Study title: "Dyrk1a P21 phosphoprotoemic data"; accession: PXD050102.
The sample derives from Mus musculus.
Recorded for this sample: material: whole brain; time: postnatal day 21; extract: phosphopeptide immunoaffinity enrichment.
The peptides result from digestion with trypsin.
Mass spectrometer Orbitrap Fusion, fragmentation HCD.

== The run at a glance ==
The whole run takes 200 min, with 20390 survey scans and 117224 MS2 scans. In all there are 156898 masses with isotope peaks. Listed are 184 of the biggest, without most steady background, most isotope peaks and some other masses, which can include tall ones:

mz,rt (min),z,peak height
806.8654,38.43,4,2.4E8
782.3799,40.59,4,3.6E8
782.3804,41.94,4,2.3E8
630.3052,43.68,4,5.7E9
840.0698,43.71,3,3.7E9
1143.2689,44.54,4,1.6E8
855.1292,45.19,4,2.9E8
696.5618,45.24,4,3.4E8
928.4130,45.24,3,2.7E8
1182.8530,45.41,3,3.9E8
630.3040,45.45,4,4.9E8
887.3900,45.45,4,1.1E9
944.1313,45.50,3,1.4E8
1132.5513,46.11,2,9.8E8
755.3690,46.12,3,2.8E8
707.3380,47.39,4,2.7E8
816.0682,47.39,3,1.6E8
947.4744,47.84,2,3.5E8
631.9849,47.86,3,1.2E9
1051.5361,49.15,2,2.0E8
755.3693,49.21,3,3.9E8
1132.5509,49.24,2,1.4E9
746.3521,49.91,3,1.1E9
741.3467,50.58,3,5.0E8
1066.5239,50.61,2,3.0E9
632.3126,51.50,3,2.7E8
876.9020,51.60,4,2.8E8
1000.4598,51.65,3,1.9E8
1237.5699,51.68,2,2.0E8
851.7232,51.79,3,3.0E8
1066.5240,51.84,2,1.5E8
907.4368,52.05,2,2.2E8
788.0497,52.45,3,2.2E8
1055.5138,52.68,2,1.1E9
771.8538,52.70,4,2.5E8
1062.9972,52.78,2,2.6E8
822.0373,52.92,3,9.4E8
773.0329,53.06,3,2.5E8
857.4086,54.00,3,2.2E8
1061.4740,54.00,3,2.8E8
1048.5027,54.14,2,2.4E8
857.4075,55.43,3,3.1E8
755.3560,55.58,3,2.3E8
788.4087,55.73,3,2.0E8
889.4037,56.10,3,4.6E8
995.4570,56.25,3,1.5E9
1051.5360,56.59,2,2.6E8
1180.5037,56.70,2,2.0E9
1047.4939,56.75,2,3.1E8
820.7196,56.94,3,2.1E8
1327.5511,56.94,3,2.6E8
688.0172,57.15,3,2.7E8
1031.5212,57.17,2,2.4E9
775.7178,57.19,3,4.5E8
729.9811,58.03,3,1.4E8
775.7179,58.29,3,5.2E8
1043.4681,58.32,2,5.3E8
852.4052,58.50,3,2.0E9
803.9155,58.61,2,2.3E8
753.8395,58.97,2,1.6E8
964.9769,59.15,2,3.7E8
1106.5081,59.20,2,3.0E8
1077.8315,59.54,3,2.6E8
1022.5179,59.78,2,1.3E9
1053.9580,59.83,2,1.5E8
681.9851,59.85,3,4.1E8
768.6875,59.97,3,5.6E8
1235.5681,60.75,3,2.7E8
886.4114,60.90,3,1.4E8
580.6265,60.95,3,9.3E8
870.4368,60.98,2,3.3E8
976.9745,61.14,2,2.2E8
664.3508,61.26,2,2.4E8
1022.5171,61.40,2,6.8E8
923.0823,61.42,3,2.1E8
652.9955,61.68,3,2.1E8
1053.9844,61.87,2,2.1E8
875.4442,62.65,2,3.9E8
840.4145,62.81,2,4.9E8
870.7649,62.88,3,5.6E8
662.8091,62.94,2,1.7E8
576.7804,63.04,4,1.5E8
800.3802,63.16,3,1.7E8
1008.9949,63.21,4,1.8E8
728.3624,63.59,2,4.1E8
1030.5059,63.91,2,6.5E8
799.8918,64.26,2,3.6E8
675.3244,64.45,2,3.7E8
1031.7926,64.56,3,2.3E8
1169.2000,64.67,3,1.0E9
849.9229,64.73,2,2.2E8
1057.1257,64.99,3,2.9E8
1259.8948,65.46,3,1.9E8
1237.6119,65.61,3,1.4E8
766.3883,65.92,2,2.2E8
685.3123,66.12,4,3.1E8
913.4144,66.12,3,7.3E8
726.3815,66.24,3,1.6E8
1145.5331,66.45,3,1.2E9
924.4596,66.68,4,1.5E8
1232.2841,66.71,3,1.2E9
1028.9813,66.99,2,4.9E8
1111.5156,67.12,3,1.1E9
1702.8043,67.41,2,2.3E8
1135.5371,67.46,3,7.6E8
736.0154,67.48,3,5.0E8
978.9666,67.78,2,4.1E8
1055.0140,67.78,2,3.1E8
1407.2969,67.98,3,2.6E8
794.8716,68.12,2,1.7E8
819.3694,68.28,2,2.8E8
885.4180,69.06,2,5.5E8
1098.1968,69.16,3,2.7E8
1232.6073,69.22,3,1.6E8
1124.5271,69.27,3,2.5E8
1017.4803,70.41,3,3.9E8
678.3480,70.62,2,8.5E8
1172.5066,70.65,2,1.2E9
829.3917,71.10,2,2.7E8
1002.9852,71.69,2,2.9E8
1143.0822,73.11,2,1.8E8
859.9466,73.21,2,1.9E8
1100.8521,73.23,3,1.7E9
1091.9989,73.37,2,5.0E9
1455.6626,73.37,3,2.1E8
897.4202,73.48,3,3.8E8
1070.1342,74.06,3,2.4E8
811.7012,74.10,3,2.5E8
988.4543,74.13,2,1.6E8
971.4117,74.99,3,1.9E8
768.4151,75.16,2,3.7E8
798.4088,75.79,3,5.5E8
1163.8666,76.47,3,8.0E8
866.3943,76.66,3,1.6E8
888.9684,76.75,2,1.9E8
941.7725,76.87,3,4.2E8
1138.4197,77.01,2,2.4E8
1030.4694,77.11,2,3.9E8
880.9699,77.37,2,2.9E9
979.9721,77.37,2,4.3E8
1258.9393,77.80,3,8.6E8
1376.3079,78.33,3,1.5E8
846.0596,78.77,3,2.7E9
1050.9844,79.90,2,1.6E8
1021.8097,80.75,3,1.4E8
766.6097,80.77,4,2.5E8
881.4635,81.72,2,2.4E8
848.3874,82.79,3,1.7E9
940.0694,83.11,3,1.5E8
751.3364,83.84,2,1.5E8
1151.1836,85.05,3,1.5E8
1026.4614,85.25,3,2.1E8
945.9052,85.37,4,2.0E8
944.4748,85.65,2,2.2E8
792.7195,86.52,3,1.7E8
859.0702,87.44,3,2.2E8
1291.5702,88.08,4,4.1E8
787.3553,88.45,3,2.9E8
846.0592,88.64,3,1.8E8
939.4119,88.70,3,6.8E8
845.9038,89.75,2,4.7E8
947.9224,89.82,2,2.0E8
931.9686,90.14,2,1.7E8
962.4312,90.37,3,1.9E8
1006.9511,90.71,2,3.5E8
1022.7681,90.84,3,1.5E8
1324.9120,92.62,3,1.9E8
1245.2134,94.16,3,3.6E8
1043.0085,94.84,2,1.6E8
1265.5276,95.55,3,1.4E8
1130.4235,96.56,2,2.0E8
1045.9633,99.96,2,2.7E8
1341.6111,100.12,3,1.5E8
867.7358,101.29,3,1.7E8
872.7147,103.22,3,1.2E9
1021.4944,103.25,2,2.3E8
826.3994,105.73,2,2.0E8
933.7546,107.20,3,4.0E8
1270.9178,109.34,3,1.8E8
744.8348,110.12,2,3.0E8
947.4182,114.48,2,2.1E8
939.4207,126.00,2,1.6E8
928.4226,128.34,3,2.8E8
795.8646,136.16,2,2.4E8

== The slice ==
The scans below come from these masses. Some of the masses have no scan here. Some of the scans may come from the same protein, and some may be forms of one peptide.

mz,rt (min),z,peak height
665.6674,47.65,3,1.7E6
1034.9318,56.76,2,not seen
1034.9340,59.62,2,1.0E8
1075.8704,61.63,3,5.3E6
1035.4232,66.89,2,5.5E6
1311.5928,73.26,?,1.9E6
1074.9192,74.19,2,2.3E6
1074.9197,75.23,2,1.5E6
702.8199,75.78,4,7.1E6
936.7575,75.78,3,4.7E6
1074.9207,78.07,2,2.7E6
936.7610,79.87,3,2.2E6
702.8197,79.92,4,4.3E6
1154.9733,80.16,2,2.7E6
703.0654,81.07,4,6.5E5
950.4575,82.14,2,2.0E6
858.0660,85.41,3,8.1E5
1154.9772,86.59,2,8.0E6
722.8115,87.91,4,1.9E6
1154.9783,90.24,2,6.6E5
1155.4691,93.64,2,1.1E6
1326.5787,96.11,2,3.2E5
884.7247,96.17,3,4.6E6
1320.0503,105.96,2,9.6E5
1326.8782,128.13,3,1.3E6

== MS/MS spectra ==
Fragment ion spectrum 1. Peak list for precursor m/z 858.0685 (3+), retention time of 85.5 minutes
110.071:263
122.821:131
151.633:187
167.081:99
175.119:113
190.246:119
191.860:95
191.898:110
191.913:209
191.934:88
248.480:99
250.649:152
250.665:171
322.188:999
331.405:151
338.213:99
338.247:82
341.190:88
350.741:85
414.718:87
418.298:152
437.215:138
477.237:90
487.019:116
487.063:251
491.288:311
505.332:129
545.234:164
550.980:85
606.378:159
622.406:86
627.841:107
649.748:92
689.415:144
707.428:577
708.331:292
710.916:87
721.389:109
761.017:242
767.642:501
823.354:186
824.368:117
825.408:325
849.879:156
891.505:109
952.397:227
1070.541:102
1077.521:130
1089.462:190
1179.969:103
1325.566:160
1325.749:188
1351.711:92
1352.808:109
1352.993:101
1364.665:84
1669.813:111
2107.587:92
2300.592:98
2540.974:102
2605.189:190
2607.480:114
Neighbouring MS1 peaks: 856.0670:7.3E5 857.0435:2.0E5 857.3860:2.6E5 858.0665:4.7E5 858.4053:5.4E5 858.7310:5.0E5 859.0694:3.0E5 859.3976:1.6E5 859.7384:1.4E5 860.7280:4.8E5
Ion assignments:
175.119,y1 +R
322.188,y2 +F
437.215,y3 +D
708.331,y6 +GVD
823.354,y7 +D
952.397,y8 +E
1089.462,y9 +H
545.234,y9++
418.298,b1 +(tmtpro)-L
505.332,b2 +S
606.378,b3 +T
707.428,b4 +T
891.505,b6 +PS
689.415,b4-H2O
825.408,precursor-H3PO4+++
110.071,Imm-H
Call: (tmtpro)-LSTTPSPTNS(ph)LHEDGVDDFR
Certainty: toss-up
Competing matches: (tmtpro)-LSTTPSPT(ph)NSLHEDGVDDFR (long shot); (tmtpro)-LSTTPS(ph)PTNSLHEDGVDDFR (long shot)
Positional isomers that this scan does not fully resolve.

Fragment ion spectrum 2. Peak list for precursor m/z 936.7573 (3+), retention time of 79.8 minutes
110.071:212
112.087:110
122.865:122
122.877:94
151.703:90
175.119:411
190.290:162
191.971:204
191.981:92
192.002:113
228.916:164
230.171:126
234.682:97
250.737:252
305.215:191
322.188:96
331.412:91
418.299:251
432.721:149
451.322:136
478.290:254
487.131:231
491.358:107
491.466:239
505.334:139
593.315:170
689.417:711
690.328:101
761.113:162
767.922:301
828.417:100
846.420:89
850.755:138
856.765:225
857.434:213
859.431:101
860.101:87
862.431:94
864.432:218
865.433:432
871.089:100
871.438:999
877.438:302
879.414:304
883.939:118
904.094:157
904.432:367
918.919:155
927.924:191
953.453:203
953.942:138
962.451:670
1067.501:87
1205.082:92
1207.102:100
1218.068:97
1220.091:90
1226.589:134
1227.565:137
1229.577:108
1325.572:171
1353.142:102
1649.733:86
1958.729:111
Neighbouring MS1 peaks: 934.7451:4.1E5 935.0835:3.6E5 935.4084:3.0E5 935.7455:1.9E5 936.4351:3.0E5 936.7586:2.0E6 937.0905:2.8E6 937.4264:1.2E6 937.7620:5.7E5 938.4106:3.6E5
Ion assignments:
175.119,y1 +R
478.290,y3 +FR
593.315,y4 +D
864.432,y7 +GVD
432.721,y7++
879.414,y15++
418.299,b1 +(tmtpro)-L
505.334,b2 +S
690.328,y5-H2O
846.420,y7-H2O
689.417,b4-H3PO4
904.094,precursor-H3PO4+++
110.071,Imm-H
112.087,Imm-R-NH3
305.215,tag ion
904.432,precursor-H3PO4+++ isotope
Call: (tmtpro)-LSTT(ph)PS(ph)PTNSLHEDGVDDFRR
Certainty: likely
Competing matches: (tmtpro)-LST(ph)TPS(ph)PTNSLHEDGVDDFRR (long shot)
Positional isomers that this scan does not fully resolve.

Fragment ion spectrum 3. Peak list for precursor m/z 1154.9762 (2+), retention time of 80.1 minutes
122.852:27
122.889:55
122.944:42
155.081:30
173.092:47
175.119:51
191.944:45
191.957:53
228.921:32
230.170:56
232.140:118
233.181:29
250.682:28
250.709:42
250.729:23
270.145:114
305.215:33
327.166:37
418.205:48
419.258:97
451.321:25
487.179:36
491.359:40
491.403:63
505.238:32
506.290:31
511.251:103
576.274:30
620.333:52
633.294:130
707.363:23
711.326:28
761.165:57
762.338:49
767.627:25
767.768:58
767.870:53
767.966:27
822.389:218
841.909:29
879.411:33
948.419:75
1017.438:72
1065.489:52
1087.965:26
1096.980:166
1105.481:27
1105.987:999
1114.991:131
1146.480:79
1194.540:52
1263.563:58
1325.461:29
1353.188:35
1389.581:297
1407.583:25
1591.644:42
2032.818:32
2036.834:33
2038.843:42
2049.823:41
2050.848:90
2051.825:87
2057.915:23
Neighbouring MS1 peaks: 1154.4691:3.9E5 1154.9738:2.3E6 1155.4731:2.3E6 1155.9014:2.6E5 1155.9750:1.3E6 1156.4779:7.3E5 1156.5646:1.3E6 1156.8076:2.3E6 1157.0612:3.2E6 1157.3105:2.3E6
Ion assignments:
175.119,y1 +R
232.140,y2 +G
418.205,y4 +GE
505.238,y5 +S
576.274,y6 +A
633.294,y7 +G
762.338,y8 +E
948.419,y9 +W
419.258,b1 +(tmtpro)-N
506.290,b2 +S
620.333,b3 +N
707.363,b4 +S
822.389,b5 +D
879.411,b6 +G
1065.489,b7 +W
1194.540,b8 +E
1017.438,y10-H3PO4
1389.581,y13-H3PO4
1591.644,y15-H3PO4
1263.563,b9-H3PO4
1105.987,precursor-H3PO4++
305.215,tag ion
Call: (tmtpro)-NSNSDGWES(ph)WEGASGEGR
Certainty: near certain
Competing matches: none found

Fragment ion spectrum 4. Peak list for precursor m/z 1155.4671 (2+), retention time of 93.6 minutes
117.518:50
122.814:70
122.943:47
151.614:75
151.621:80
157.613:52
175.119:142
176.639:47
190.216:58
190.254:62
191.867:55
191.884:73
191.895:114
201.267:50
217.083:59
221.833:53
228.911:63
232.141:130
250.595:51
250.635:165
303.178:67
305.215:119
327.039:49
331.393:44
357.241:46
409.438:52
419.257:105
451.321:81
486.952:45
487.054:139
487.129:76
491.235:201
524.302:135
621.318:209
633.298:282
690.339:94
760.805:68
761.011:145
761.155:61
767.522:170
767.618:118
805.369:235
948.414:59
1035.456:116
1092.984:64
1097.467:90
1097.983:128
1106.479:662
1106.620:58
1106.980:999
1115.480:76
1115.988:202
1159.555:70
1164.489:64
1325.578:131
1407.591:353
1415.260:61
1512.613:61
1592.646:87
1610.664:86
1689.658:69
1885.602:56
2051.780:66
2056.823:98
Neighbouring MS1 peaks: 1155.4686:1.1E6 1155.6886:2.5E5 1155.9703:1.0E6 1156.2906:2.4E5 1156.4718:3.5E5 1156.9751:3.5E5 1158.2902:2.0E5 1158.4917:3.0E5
Against scan 3, the neutral mass is about 0.98 Da heavier. Recurring here: scan 3's b1, y1, y2, y7 and y9.
Ion assignments:
175.119,y1 +R
232.141,y2 +G
633.298,y7
948.414,y9 +WE
1035.456,y10 +S
1164.489,y11 +E
1407.591,y13 +GW
419.257,b1 +(tmtpro)-N
1592.646,y15-NH3
690.339,b4-H3PO4
805.369,b5-H3PO4
1106.479,precursor-H3PO4++
305.215,tag ion
1106.980,precursor-H3PO4++ isotope
Call: (tmtpro)-NS(ph)N(deam)SDGWESWEGASGEGR
Certainty: very likely
Competing matches: none found

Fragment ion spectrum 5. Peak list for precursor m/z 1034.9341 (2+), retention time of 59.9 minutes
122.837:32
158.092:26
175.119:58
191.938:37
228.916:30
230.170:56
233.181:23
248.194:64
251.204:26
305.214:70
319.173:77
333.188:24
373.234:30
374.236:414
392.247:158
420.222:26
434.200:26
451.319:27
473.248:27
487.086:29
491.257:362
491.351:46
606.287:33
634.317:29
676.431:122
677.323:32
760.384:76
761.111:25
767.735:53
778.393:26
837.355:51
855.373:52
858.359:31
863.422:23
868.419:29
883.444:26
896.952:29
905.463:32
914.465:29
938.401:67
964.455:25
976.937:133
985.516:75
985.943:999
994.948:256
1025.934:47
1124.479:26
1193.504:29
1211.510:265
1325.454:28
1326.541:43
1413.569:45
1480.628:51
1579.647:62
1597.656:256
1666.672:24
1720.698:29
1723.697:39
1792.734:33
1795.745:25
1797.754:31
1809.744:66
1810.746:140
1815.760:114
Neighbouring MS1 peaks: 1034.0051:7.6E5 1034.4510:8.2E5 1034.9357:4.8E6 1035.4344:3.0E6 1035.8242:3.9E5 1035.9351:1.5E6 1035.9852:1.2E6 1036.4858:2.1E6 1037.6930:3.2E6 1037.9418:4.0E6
Ion assignments:
175.119,y1 +R
333.188,y3 +TG
420.222,y4 +S
491.257,y5 +A
606.287,y6 +D
677.323,y7 +A
837.355,y8 +C(cam)
938.401,y9 +T
1124.479,y10 +W
1211.510,y11 +S
1326.541,y12 +D
1413.569,y13 +S
1597.656,y15 +PS
858.359,b5
158.092,y1-NH3
473.248,y5-H2O
1193.504,y11-H2O
1579.647,y15-H2O
760.384,b5-H3PO4
1480.628,b11-H3PO4
985.943,precursor-H3PO4++
1025.934,precursor-H2O++
305.214,tag ion
Call: (tmtpro)-S(ph)PSSDSWTC(cam)ADASTGR
Certainty: very likely
Competing matches: none found

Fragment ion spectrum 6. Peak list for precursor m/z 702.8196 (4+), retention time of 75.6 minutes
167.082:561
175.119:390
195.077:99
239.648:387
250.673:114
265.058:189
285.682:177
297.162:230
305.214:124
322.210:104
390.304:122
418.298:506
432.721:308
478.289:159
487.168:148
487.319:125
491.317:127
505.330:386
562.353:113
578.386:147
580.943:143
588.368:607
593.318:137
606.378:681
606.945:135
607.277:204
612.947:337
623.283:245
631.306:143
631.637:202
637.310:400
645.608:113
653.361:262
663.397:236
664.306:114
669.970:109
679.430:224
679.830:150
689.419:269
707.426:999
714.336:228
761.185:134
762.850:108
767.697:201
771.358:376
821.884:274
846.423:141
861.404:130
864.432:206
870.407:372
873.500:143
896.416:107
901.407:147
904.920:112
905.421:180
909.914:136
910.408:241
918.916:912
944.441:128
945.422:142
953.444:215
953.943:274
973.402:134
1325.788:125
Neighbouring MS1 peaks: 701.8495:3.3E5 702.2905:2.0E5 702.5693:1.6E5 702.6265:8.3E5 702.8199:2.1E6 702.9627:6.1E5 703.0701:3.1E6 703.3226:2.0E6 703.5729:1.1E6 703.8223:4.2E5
Ion assignments:
175.119,y1 +R
478.289,y3 +FR
239.648,y3++
593.318,y4 +D
297.162,y4++
864.432,y7 +GVD
432.721,y7++
623.283,y10++ +HED
679.830,y11++ +L
418.298,b1 +(tmtpro)-L
505.330,b2 +S
606.378,b3 +T
707.426,b4 +T
846.423,y7-H2O
714.336,y12-H3PO4++
771.358,y13-H3PO4++
821.884,y14-H3PO4++
870.407,y15-H3PO4++
487.319,b2-H2O
588.368,b3-H2O
689.419,b4-H2O
873.500,b6-H3PO4
390.304,a1
578.386,a3
679.430,a4
265.058,PS(ph) internal
305.214,tag ion
Call: (tmtpro)-LSTTPS(ph)PTNS(ph)LHEDGVDDFRR
Certainty: near certain
Competing matches: none found

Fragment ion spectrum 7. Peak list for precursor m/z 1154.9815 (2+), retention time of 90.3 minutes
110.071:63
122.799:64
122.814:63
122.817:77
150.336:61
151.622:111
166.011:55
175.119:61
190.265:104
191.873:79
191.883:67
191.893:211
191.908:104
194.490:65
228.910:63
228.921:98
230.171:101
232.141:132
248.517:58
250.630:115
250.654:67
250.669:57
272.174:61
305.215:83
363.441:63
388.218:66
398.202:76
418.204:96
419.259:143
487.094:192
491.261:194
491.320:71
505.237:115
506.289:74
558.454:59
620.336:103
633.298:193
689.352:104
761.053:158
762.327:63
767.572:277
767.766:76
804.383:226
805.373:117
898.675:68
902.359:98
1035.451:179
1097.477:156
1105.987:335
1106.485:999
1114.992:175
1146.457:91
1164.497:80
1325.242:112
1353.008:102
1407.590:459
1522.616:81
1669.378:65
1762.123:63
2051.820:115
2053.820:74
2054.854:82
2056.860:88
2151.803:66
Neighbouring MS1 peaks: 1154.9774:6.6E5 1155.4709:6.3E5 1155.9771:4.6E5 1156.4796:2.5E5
Same precursor as scan 3, but 10 min later. A modification may sit on another residue here, which would move the fragments between the two sites. The peaks in common include that scan's b1, b2, b3, y1, y2, y4, y5 and y7.
Ion assignments:
175.119,y1 +R
232.141,y2 +G
418.204,y4 +GE
505.237,y5 +S
633.298,y7 +GA
1035.451,y10 +SWE
1164.497,y11 +E
1407.590,y13 +GW
1522.616,y14 +D
419.259,b1 +(tmtpro)-N
506.289,b2 +S
620.336,b3 +N
902.359,b5 +S(ph)D
689.352,b4-H3PO4
804.383,b5-H3PO4
1105.987,precursor-H3PO4++
1146.457,precursor-NH3++
305.215,tag ion
Call: (tmtpro)-NSNS(ph)DGWESWEGASGEGR
Certainty: near certain
Competing matches: none found

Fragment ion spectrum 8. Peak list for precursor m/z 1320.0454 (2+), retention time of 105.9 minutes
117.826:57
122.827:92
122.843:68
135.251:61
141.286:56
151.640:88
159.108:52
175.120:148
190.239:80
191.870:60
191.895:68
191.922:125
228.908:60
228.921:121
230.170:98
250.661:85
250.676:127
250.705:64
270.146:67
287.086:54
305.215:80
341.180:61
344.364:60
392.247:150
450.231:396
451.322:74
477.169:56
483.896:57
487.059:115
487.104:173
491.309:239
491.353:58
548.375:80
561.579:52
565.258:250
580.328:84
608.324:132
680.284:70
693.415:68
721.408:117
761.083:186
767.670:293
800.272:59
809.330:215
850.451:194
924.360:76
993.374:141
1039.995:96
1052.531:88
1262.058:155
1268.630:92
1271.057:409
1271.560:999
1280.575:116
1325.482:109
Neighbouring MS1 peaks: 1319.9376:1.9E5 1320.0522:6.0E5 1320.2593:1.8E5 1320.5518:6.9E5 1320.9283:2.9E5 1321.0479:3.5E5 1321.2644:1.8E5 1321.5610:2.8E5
Ion assignments:
175.120,y1 +R
450.231,y4 +STS
565.258,y5 +D
680.284,y6 +D
809.330,y7 +E
924.360,y8 +D
392.247,b1 +(tmtpro)-S
608.324,b3 +SE
721.408,b4 +L
850.451,b5 +E
1052.531,b7 +TT
993.374,y9-H3PO4
1268.630,b9-H2O
580.328,a3
693.415,a4
1271.057,precursor-H3PO4++
305.215,tag ion
1271.560,precursor-H3PO4++ isotope
Call: (tmtpro)-SSELETTSFFDS(ph)DEDDSTSR
Certainty: very likely
Competing matches: (tmtpro)-SSELETTS(ph)FFDSDEDDSTSR (long shot)
Positional isomers that this scan does not fully resolve.

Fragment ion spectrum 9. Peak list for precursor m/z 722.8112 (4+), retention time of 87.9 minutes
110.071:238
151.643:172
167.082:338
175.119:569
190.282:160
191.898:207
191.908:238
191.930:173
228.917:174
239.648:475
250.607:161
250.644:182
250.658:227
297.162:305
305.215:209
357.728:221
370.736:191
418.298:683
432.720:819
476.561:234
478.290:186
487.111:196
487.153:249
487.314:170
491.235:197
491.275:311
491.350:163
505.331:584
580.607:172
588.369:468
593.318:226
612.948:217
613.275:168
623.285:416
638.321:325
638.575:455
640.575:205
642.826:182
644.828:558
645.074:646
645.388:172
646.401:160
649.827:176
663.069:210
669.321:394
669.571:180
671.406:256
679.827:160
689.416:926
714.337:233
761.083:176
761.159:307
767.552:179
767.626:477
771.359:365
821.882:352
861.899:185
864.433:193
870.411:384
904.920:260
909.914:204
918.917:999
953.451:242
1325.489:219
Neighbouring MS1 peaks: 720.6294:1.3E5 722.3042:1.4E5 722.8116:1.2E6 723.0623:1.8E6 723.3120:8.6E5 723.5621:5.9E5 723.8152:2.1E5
Compared with scan 6, this peptide measures about 79.97 Da heavier. Shared peaks include that scan's y3, y3++, y4, y4++, y7, y7++, y10++ and y11++.
Ion assignments:
175.119,y1 +R
478.290,y3 +FR
239.648,y3++
593.318,y4 +D
297.162,y4++
864.433,y7 +GVD
432.720,y7++
623.285,y10++ +HED
679.827,y11++ +L
418.298,b1 +(tmtpro)-L
505.331,b2 +S
714.337,y12-H3PO4++
771.359,y13-H3PO4++
821.882,y14-H3PO4++
870.411,y15-H3PO4++
588.369,b3-H2O
689.416,b4-H3PO4
110.071,Imm-H
305.215,tag ion
Call: (tmtpro)-LSTT(ph)PS(ph)PTNS(ph)LHEDGVDDFRR
Certainty: likely
Competing matches: (tmtpro)-LST(ph)TPS(ph)PTNS(ph)LHEDGVDDFRR (long shot)
Positional isomers that this scan does not fully resolve.

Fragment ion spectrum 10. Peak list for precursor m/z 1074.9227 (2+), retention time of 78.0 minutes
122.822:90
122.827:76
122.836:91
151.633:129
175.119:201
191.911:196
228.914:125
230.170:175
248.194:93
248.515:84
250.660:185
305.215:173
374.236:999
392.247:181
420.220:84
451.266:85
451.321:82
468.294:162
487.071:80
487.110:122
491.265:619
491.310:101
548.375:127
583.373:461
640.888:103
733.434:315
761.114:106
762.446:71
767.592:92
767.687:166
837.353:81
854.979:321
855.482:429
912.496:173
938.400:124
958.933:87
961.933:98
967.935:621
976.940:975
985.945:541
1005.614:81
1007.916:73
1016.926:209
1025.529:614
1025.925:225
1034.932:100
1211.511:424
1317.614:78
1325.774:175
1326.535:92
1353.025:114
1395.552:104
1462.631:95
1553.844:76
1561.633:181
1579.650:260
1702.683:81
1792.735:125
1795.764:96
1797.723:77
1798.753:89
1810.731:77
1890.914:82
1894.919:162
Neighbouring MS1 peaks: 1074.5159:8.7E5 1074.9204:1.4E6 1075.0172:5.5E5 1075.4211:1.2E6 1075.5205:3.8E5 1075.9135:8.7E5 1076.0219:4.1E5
Compared with scan 5, the neutral mass is about 79.98 Da heavier. The peaks in common include scan 5's y1, y4, y8, y9, y11 and y12.
Ion assignments:
175.119,y1 +R
420.220,y4 +STG
837.353,y8
938.400,y9 +T
1211.511,y11 +SW
1326.535,y12 +D
1395.552,y13-H3PO4
1579.650,y15-H3PO4
1025.925,precursor-H3PO4++
305.215,tag ion
Call: (tmtpro)-S(ph)PSS(ph)DSWTC(cam)ADASTGR
Certainty: likely
Competing matches: (tmtpro)-S(ph)PS(ph)SDSWTC(cam)ADASTGR (long shot); (tmtpro)-SPS(ph)S(ph)DSWTC(cam)ADASTGR (long shot)
Positional isomers that this scan does not fully resolve.

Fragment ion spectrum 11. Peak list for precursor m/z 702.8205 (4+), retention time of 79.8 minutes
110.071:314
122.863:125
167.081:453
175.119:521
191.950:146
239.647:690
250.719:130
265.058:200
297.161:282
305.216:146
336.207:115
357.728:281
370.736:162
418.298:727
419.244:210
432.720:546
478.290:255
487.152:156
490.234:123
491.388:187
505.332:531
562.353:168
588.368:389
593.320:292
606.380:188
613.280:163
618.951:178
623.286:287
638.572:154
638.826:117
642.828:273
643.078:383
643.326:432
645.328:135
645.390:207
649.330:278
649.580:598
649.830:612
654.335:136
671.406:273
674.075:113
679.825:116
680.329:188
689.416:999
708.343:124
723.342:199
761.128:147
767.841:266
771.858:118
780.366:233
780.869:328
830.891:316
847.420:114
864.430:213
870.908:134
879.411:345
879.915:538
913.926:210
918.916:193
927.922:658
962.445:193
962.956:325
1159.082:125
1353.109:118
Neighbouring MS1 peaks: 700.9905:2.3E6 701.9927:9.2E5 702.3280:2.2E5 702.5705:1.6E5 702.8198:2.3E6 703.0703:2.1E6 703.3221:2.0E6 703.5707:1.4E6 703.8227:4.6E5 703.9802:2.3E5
The same precursor as scan 6, but 4 min later. A modification may sit on another residue here, which would move the fragments between the two sites. Recurring here: that scan's y3, y3++, y4, y4++, y7, y7++, y10++ and y11++.
Ion assignments:
175.119,y1 +R
478.290,y3 +FR
239.647,y3++
593.320,y4 +D
297.161,y4++
708.343,y5 +D
864.430,y7 +GV
432.720,y7++
490.234,y8++ +D
623.286,y10++ +HE
679.825,y11++ +L
723.342,y12++ +S
780.366,y13++ +N
830.891,y14++ +T
879.411,y15++ +P
418.298,b1 +(tmtpro)-L
505.332,b2 +S
606.380,b3 +T
962.445,y8-NH3
771.858,y13-NH3++
870.908,y15-NH3++
913.926,y16-H3PO4++
588.368,b3-H2O
689.416,b4-H3PO4
265.058,PS(ph) internal
110.071,Imm-H
305.216,tag ion
680.329,y11++ isotope
780.869,y13++ isotope
879.915,y15++ isotope
Call: (tmtpro)-LSTT(ph)PS(ph)PTNSLHEDGVDDFRR
Certainty: near certain
Competing matches: none found

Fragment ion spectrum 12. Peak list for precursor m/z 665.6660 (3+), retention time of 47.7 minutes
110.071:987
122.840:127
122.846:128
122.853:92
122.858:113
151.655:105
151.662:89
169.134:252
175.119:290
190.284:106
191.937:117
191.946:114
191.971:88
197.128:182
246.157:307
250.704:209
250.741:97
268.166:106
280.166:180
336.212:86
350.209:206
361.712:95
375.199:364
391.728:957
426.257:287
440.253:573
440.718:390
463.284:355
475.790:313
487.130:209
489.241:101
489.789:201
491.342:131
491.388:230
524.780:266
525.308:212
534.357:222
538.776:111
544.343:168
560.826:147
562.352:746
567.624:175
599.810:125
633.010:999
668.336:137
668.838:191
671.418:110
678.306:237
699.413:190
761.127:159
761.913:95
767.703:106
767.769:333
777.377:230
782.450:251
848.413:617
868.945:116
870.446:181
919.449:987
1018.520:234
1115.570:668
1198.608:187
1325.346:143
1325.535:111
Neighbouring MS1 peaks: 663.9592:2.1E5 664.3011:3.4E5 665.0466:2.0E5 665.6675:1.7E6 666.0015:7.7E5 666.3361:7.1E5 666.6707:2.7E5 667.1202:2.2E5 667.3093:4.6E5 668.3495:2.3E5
Ion assignments:
175.119,y1 +R
246.157,y2 +A
375.199,y3 +E
678.306,y6 +TSD
777.377,y7 +V
848.413,y8 +A
919.449,y9 +A
1018.520,y10 +V
1115.570,y11 +P
463.284,b2 +(tmtpro)-AS
562.352,b3 +V
699.413,b4 +H
350.209,b4++
440.718,b5++ +T(ph)
489.241,b6++ +P
538.776,b7++ +V
1198.608,y12-H3PO4
599.810,y12-H3PO4++
668.336,y13-H3PO4++
544.343,b3-H2O
782.450,b5-H3PO4
391.728,b5-H3PO4++
440.253,b6-H3PO4++
489.789,b7-H3PO4++
525.308,b8-H3PO4++
560.826,b9-H3PO4++
761.913,b13-H3PO4++
534.357,a3
671.418,a4
633.010,precursor-H3PO4+++
169.134,PV-CO internal
197.128,PV internal
268.166,PVA internal
110.071,Imm-H
668.838,y13-H3PO4++ isotope
Call: (tmtpro)-ASVHT(ph)PVAAVTSDEAR
Certainty: near certain
Competing matches: none found

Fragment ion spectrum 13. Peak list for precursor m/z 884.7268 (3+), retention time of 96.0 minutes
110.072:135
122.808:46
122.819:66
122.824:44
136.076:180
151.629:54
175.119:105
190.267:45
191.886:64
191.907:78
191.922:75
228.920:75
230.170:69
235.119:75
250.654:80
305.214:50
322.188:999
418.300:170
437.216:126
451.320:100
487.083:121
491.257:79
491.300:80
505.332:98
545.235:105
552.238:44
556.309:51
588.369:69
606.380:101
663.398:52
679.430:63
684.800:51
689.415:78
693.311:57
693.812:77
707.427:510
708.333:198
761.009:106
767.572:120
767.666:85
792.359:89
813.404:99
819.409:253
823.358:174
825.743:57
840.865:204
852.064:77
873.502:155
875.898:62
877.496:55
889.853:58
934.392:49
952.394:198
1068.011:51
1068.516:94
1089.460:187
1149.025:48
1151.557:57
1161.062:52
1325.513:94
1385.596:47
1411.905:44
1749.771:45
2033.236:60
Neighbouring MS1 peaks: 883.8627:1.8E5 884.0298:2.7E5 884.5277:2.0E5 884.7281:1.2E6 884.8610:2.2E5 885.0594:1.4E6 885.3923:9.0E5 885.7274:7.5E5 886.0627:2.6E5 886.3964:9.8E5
Against scan 6, this peptide measures about 156.09 Da lighter. Recurring here: scan 6's b1, b2, b3, b4 and y1. Moved by the same mass, divided by the ion's charge: scan 6's y4 to 437.216 (y3 here), y7 to 708.333 (y6 here), y10++ to 545.235 (y9++ here).
Ion assignments:
175.119,y1 +R
322.188,y2 +F
437.216,y3 +D
552.238,y4 +D
708.333,y6 +GV
823.358,y7 +D
952.394,y8 +E
1089.460,y9 +H
545.235,y9++
418.300,b1 +(tmtpro)-L
505.332,b2 +S
606.380,b3 +T
707.427,b4 +T
934.392,y8-H2O
693.311,y12-H3PO4++
792.359,y14-H3PO4++
588.369,b3-H2O
689.415,b4-H2O
873.502,b6-H3PO4
679.430,a4
852.064,precursor-H3PO4+++
110.072,Imm-H
305.214,tag ion
693.812,y12-H3PO4++ isotope
Call: (tmtpro)-LSTTPS(ph)PTNS(ph)LHEDGVDDFR
Certainty: very likely
Competing matches: none found

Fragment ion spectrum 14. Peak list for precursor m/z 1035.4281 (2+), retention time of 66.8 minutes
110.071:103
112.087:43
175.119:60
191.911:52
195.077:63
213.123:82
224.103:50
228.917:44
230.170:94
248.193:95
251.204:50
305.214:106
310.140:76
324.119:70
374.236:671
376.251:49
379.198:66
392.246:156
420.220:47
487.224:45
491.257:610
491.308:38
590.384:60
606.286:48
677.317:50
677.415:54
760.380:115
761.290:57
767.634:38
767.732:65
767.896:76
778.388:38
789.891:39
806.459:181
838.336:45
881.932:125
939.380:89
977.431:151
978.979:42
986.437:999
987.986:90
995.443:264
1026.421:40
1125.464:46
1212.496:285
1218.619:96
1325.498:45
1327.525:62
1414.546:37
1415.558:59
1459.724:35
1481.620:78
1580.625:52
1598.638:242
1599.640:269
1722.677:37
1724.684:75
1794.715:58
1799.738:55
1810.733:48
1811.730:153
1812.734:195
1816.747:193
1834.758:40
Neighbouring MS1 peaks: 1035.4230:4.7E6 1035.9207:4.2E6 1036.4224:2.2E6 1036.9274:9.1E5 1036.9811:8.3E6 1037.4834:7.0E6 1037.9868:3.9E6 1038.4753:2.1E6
Ion assignments:
175.119,y1 +R
420.220,y4 +STG
491.257,y5 +A
606.286,y6 +D
677.317,y7 +A
392.246,b1 +(tmtpro)-S
778.388,b5
760.380,b5-H2O
1026.421,precursor-NH3++
112.087,Imm-R-NH3
305.214,tag ion
Call: (tmtpro)-SPSSDS(ph)WTC(cam)ADASTGR selected as M+1
Certainty: toss-up
Competing matches: (tmtpro)-S(ph)PSSDSWTC(cam)ADASTGR selected as M+1 (long shot); (tmtpro)-SPSSDSWT(ph)C(cam)ADASTGR selected as M+1 (long shot); (tmtpro)-SPSS(ph)DSWTC(cam)ADASTGR selected as M+1 (long shot)
Positional isomers that this scan does not fully resolve.

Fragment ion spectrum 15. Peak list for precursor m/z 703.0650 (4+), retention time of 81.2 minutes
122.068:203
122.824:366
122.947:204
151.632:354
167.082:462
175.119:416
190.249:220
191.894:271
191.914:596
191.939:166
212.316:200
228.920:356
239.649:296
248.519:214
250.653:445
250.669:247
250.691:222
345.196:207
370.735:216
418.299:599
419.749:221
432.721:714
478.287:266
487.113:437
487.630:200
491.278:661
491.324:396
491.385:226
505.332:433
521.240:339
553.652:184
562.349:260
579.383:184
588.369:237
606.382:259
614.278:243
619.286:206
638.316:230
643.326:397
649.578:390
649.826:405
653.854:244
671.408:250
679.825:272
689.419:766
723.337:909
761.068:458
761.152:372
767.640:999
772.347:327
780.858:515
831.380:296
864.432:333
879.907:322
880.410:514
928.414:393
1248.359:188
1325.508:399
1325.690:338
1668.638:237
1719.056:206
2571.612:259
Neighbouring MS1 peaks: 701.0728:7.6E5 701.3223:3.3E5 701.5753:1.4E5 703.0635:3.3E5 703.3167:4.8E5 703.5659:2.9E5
Relative to scan 11, the neutral mass is about 0.98 Da heavier. The peaks in common include that scan's b3, y1, y3, y3++, y7, y7++, y11++ and y12++. Shifted by that mass, divided by the ion's charge: that scan's y13++ to 780.858, y14++ to 831.380, y15++ to 879.907.
Ion assignments:
175.119,y1 +R
478.287,y3 +FR
239.649,y3++
864.432,y7
432.721,y7++
679.825,y11++
723.337,y12++ +S
780.858,y13++ +N(deam)
831.380,y14++ +T
879.907,y15++ +P
418.299,b1 +(tmtpro)-L
505.332,b2 +S
606.382,b3 +T
614.278,y10-H2O++
772.347,y13-NH3++
588.369,b3-H2O
689.419,b4-H3PO4
880.410,y15++ isotope
Call: (tmtpro)-LSTT(ph)PS(ph)PTN(deam)SLHEDGVDDFRR
Certainty: very likely
Competing matches: none found

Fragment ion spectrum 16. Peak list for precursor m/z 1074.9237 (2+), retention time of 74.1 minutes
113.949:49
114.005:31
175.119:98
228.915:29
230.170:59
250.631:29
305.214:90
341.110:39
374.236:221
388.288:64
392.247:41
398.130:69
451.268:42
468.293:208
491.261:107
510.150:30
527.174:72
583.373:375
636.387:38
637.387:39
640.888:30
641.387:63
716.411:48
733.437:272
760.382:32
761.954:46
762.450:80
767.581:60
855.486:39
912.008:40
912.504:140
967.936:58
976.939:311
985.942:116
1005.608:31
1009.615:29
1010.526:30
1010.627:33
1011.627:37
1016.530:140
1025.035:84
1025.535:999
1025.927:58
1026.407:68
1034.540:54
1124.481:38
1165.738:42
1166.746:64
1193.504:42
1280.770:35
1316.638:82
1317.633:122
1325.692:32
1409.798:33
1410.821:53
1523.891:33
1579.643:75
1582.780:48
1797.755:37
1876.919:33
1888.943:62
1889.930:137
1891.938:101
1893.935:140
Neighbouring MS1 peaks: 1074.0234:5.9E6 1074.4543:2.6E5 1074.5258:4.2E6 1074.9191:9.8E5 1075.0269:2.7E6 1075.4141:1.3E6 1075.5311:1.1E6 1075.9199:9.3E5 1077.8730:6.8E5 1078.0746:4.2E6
Compared with scan 5, the neutral mass is about 79.98 Da heavier. The peaks in common include scan 5's y1, y5 and y10.
Ion assignments:
175.119,y1 +R
491.261,y5
1124.481,y10
1193.504,y11-H3PO4
1579.643,y15-H3PO4
760.382,b5-H3PO4
1025.927,precursor-H3PO4++
305.214,tag ion
Call: (tmtpro)-S(ph)PSSDS(ph)WTC(cam)ADASTGR
Certainty: likely
Competing matches: none found

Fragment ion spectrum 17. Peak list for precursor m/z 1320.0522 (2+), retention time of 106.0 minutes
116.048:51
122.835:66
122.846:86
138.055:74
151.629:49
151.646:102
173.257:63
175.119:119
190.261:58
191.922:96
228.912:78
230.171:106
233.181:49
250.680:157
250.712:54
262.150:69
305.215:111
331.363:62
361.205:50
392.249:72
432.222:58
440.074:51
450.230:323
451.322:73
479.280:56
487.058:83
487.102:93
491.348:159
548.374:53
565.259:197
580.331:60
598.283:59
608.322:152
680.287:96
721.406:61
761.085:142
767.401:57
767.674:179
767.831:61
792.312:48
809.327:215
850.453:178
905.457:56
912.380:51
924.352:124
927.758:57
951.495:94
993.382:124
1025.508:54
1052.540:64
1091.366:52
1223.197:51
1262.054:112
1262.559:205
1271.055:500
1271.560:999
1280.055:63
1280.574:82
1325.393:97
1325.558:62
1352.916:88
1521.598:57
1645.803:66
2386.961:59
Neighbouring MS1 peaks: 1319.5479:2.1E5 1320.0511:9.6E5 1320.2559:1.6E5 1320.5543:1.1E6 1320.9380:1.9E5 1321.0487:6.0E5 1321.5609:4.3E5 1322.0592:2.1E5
The same precursor as scan 8 and at about the same time. The peaks in common include scan 8's b5, b7, y1, y4, y5, y6, y7 and y8.
Ion assignments:
175.119,y1 +R
262.150,y2 +S
450.230,y4 +ST
565.259,y5 +D
680.287,y6 +D
809.327,y7 +E
924.352,y8 +D
1091.366,y9 +S(ph)
392.249,b1 +(tmtpro)-S
479.280,b2 +S
608.322,b3 +E
721.406,b4 +L
850.453,b5 +E
951.495,b6 +T
1052.540,b7 +T
432.222,y4-H2O
792.312,y7-NH3
993.382,y9-H3PO4
580.331,a3
1271.055,precursor-H3PO4++
305.215,tag ion
1271.560,precursor-H3PO4++ isotope
Call: (tmtpro)-SSELETTSFFDS(ph)DEDDSTSR
Certainty: near certain
Competing matches: none found

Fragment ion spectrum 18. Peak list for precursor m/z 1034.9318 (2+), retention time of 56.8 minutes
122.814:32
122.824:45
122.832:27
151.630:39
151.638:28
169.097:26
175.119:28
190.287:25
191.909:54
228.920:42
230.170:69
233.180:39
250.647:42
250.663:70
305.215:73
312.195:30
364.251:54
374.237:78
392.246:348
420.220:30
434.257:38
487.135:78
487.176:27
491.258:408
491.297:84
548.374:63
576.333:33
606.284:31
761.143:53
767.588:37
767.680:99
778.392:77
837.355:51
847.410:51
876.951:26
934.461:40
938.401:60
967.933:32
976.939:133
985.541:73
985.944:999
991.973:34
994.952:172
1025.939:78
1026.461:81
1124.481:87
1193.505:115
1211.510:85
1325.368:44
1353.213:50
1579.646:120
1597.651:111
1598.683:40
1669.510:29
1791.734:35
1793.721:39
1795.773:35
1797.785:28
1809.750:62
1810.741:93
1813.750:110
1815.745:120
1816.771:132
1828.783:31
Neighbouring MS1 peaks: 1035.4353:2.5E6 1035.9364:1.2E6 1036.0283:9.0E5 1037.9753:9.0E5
Same precursor as scan 5, but 3 min earlier. A modification may sit on another residue here, which would move the fragments between the two sites. The peaks in common include that scan's y1, y4, y5, y6, y8, y9 and y10.
Ion assignments:
175.119,y1 +R
420.220,y4 +STG
491.258,y5 +A
606.284,y6 +D
837.355,y8 +C(cam)A
938.401,y9 +T
1124.481,y10 +W
392.246,b1 +(tmtpro)-S
576.333,b3 +PS
778.392,b5 +SD
1193.505,y11-H3PO4
1579.646,y15-H3PO4
847.410,b6-H3PO4
364.251,a1
985.944,precursor-H3PO4++
305.215,tag ion
Call: (tmtpro)-SPSSDS(ph)WTC(cam)ADASTGR
Certainty: very likely
Competing matches: (tmtpro)-SPSS(ph)DSWTC(cam)ADASTGR (long shot)
Positional isomers that this scan does not fully resolve.

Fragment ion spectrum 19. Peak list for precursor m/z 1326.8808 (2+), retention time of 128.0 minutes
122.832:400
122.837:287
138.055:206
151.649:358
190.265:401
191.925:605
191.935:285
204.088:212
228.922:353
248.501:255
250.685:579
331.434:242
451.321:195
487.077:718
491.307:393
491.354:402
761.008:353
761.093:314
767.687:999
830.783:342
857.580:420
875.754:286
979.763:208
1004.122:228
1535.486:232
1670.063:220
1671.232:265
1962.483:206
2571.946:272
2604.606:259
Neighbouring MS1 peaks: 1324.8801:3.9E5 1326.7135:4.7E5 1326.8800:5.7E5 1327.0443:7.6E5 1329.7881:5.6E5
Ion assignments: nothing assigned
Call: none found

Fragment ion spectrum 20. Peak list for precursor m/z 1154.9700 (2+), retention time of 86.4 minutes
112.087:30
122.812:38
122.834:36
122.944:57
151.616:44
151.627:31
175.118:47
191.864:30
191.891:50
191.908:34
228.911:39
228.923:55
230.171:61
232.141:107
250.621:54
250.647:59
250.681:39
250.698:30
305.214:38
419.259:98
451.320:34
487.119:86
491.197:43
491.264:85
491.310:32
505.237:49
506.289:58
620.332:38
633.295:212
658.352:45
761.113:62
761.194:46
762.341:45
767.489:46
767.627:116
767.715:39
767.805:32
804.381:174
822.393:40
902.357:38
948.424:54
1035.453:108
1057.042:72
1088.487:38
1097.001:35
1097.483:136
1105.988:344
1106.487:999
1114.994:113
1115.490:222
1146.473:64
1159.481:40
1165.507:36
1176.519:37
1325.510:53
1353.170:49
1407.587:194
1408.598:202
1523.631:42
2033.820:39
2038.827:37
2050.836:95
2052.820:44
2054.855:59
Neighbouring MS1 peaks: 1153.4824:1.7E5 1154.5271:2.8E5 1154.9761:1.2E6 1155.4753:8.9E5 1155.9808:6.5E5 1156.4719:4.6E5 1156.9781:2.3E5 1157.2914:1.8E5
The same precursor as scan 3, but 6 min later. A modification may sit on another residue here, which would move the fragments between the two sites. Shared peaks include scan 3's b2, b3, y1, y2, y5, y7, y8 and y9.
Ion assignments:
175.118,y1 +R
232.141,y2 +G
505.237,y5 +SGE
633.295,y7 +GA
762.341,y8 +E
948.424,y9 +W
1035.453,y10 +S
1407.587,y13 +GWE
419.259,b1 +(tmtpro)-N
506.289,b2 +S
620.332,b3 +N
902.357,b5 +S(ph)D
804.381,b5-H3PO4
1176.519,b8-H3PO4
1105.988,precursor-H3PO4++
1146.473,precursor-NH3++
112.087,Imm-R-NH3
305.214,tag ion
1408.598,y13 isotope
Call: (tmtpro)-NSNS(ph)DGWESWEGASGEGR
Certainty: near certain
Competing matches: none found

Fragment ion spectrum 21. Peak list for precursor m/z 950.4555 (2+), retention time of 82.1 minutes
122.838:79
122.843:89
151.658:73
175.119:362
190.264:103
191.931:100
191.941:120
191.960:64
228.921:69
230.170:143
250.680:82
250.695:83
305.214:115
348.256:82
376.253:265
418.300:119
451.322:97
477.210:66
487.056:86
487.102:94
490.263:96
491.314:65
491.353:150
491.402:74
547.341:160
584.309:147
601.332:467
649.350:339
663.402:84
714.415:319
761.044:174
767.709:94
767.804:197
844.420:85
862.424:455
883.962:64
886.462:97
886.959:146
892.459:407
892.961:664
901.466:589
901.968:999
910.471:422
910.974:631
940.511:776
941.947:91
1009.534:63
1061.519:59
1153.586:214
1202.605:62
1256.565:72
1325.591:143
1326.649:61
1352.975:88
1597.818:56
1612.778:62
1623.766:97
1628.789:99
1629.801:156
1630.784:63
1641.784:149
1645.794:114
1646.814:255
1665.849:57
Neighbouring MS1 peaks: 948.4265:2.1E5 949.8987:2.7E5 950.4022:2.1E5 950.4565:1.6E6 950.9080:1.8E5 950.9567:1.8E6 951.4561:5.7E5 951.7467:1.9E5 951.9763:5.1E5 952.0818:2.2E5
Ion assignments:
175.119,y1 +R
601.332,y5
714.415,y6 +L
940.511,y8 +PE
376.253,b1 +(tmtpro)-A
649.350,b4 +TGD
584.309,y5-NH3
1009.534,y9-H3PO4
1153.586,y11-H3PO4
862.424,b7-H3PO4
348.256,a1
901.466,precursor-H3PO4++
941.947,precursor-NH3++
305.214,tag ion
901.968,precursor-H3PO4++ isotope
Call: (tmtpro)-ATGDGSS(ph)PELPSLER
Certainty: very likely
Competing matches: (tmtpro)-ATGDGS(ph)SPELPSLER (long shot)
Positional isomers that this scan does not fully resolve.

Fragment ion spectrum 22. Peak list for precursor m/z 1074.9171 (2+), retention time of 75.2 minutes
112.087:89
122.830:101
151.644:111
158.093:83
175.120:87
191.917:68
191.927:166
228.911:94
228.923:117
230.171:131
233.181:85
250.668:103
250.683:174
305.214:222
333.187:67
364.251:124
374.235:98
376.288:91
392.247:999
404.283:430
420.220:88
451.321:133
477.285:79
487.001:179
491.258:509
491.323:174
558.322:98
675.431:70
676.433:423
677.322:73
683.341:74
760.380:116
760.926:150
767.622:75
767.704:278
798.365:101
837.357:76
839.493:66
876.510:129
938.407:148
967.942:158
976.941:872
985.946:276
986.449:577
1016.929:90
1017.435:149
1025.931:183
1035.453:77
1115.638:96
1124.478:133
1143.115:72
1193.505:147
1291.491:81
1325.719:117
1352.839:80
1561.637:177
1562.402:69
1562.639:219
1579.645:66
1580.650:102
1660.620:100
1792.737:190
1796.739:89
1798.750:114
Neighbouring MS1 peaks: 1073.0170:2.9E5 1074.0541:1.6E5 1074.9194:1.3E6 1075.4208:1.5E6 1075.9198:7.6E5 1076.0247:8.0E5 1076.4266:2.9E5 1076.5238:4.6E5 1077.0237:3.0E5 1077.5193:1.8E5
Ion assignments:
175.120,y1 +R
333.187,y3 +TG
420.220,y4 +S
491.258,y5 +A
677.322,y7 +AD
837.357,y8 +C(cam)
938.407,y9 +T
1124.478,y10 +W
1291.491,y11 +S(ph)
158.093,y1-NH3
1193.505,y11-H3PO4
1579.645,y15-H3PO4
1660.620,y15-NH3
558.322,b3-H3PO4
760.380,b5-H3PO4
1025.931,precursor-H3PO4++
112.087,Imm-R-NH3
305.214,tag ion
1580.650,y15-H3PO4 isotope
Call: (tmtpro)-S(ph)PSSDS(ph)WTC(cam)ADASTGR
Certainty: toss-up
Competing matches: (tmtpro)-SPS(ph)SDS(ph)WTC(cam)ADASTGR (long shot); (tmtpro)-SPSS(ph)DS(ph)WTC(cam)ADASTGR (long shot)
Positional isomers that this scan does not fully resolve.

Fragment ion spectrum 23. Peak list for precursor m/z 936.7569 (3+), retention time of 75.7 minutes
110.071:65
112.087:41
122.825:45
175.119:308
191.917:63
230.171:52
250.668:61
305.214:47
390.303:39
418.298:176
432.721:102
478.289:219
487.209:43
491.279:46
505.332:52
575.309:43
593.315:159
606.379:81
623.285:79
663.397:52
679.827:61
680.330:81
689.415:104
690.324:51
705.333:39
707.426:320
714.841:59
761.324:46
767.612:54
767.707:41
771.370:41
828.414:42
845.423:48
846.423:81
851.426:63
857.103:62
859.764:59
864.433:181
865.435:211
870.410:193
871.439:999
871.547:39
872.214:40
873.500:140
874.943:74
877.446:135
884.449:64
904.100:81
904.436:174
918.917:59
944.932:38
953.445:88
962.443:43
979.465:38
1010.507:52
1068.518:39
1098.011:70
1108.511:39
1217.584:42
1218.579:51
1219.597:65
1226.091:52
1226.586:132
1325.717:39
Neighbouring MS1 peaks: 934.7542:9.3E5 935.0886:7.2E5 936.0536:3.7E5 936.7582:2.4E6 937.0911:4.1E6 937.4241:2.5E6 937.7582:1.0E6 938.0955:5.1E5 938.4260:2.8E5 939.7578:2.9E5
The same neutral mass as scan 6, in a different charge state and at about the same time. The peaks in common include that scan's b4, y1, y3, y4, y7, y7++, y10++ and y11++.
Ion assignments:
175.119,y1 +R
478.289,y3 +FR
593.315,y4 +D
864.433,y7 +GVD
432.721,y7++
979.465,y8 +D
1108.511,y9 +E
623.285,y10++ +H
679.827,y11++ +L
418.298,b1 +(tmtpro)-L
505.332,b2 +S
606.379,b3 +T
707.426,b4 +T
575.309,y4-H2O
846.423,y7-H2O
870.410,y15-H3PO4++
689.415,b4-H2O
873.500,b6-H3PO4
390.303,a1
904.100,precursor-H3PO4+++
110.071,Imm-H
112.087,Imm-R-NH3
305.214,tag ion
680.330,y11++ isotope
904.436,precursor-H3PO4+++ isotope
Call: (tmtpro)-LSTTPS(ph)PTNS(ph)LHEDGVDDFRR
Certainty: likely
Competing matches: (tmtpro)-LSTTPS(ph)PT(ph)NSLHEDGVDDFRR (long shot)
Positional isomers that this scan does not fully resolve.

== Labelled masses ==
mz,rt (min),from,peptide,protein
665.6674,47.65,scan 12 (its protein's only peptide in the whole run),(tmtpro)-ASVHT(ph)PVAAVTSDEAR,Acap2 (rests on one peptide)
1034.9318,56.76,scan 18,(tmtpro)-SPSSDS(ph)WTC(cam)ADASTGR (site uncertain),Arfgap1
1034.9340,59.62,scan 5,(tmtpro)-S(ph)PSSDSWTC(cam)ADASTGR,Arfgap1
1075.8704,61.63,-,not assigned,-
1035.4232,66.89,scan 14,(tmtpro)-SPSSDS(ph)WTC(cam)ADASTGR selected as M+1 (site uncertain),Arfgap1
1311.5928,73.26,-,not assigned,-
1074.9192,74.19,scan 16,(tmtpro)-S(ph)PSSDS(ph)WTC(cam)ADASTGR (uncertain),"Arfgap1, if the peptide is right"
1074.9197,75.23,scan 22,(tmtpro)-S(ph)PSSDS(ph)WTC(cam)ADASTGR (site uncertain),Arfgap1
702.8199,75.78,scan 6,(tmtpro)-LSTTPS(ph)PTNS(ph)LHEDGVDDFRR,Tox4
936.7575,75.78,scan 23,(tmtpro)-LSTTPS(ph)PTNS(ph)LHEDGVDDFRR (site uncertain),Tox4
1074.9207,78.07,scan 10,(tmtpro)-S(ph)PSS(ph)DSWTC(cam)ADASTGR (site uncertain),Arfgap1
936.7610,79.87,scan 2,(tmtpro)-LSTT(ph)PS(ph)PTNSLHEDGVDDFRR (site uncertain),Tox4
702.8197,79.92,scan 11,(tmtpro)-LSTT(ph)PS(ph)PTNSLHEDGVDDFRR,Tox4
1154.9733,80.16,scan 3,(tmtpro)-NSNSDGWES(ph)WEGASGEGR,Arfgap1
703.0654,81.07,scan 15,(tmtpro)-LSTT(ph)PS(ph)PTN(deam)SLHEDGVDDFRR,Tox4
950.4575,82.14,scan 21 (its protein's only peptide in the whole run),(tmtpro)-ATGDGSS(ph)PELPSLER (site uncertain),Znf106 (rests on one peptide)
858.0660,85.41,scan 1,(tmtpro)-LSTTPSPTNS(ph)LHEDGVDDFR (site uncertain),Tox4
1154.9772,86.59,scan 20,(tmtpro)-NSNS(ph)DGWESWEGASGEGR,Arfgap1
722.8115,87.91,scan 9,(tmtpro)-LSTT(ph)PS(ph)PTNS(ph)LHEDGVDDFRR (site uncertain),Tox4
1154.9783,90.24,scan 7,(tmtpro)-NSNS(ph)DGWESWEGASGEGR,Arfgap1
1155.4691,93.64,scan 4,(tmtpro)-NS(ph)N(deam)SDGWESWEGASGEGR,Arfgap1
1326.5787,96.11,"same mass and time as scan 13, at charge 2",(tmtpro)-LSTTPS(ph)PTNS(ph)LHEDGVDDFR,Tox4
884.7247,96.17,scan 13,(tmtpro)-LSTTPS(ph)PTNS(ph)LHEDGVDDFR,Tox4
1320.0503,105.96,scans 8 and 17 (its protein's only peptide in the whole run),(tmtpro)-SSELETTSFFDS(ph)DEDDSTSR,Dvl3 (rests on one peptide)
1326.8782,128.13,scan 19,not assigned,-

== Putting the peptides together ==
- Scans 1, 2, 6, 9, 11, 13, 15 and 23: 2 peptides of TOX high mobility group box family member 4 (Tox4, Q8BU11). These scans cover residues 173-193 of its 619 residues.
- Scans 3, 4, 5, 7, 10, 14, 18, 20 and 22: 2 peptides of ADP-ribosylation factor GTPase-activating protein 1 (Arfgap1, Q9EPJ9). These scans cover residues 342-357 and 376-393 of its 414 residues. Scan 16 may belong here too.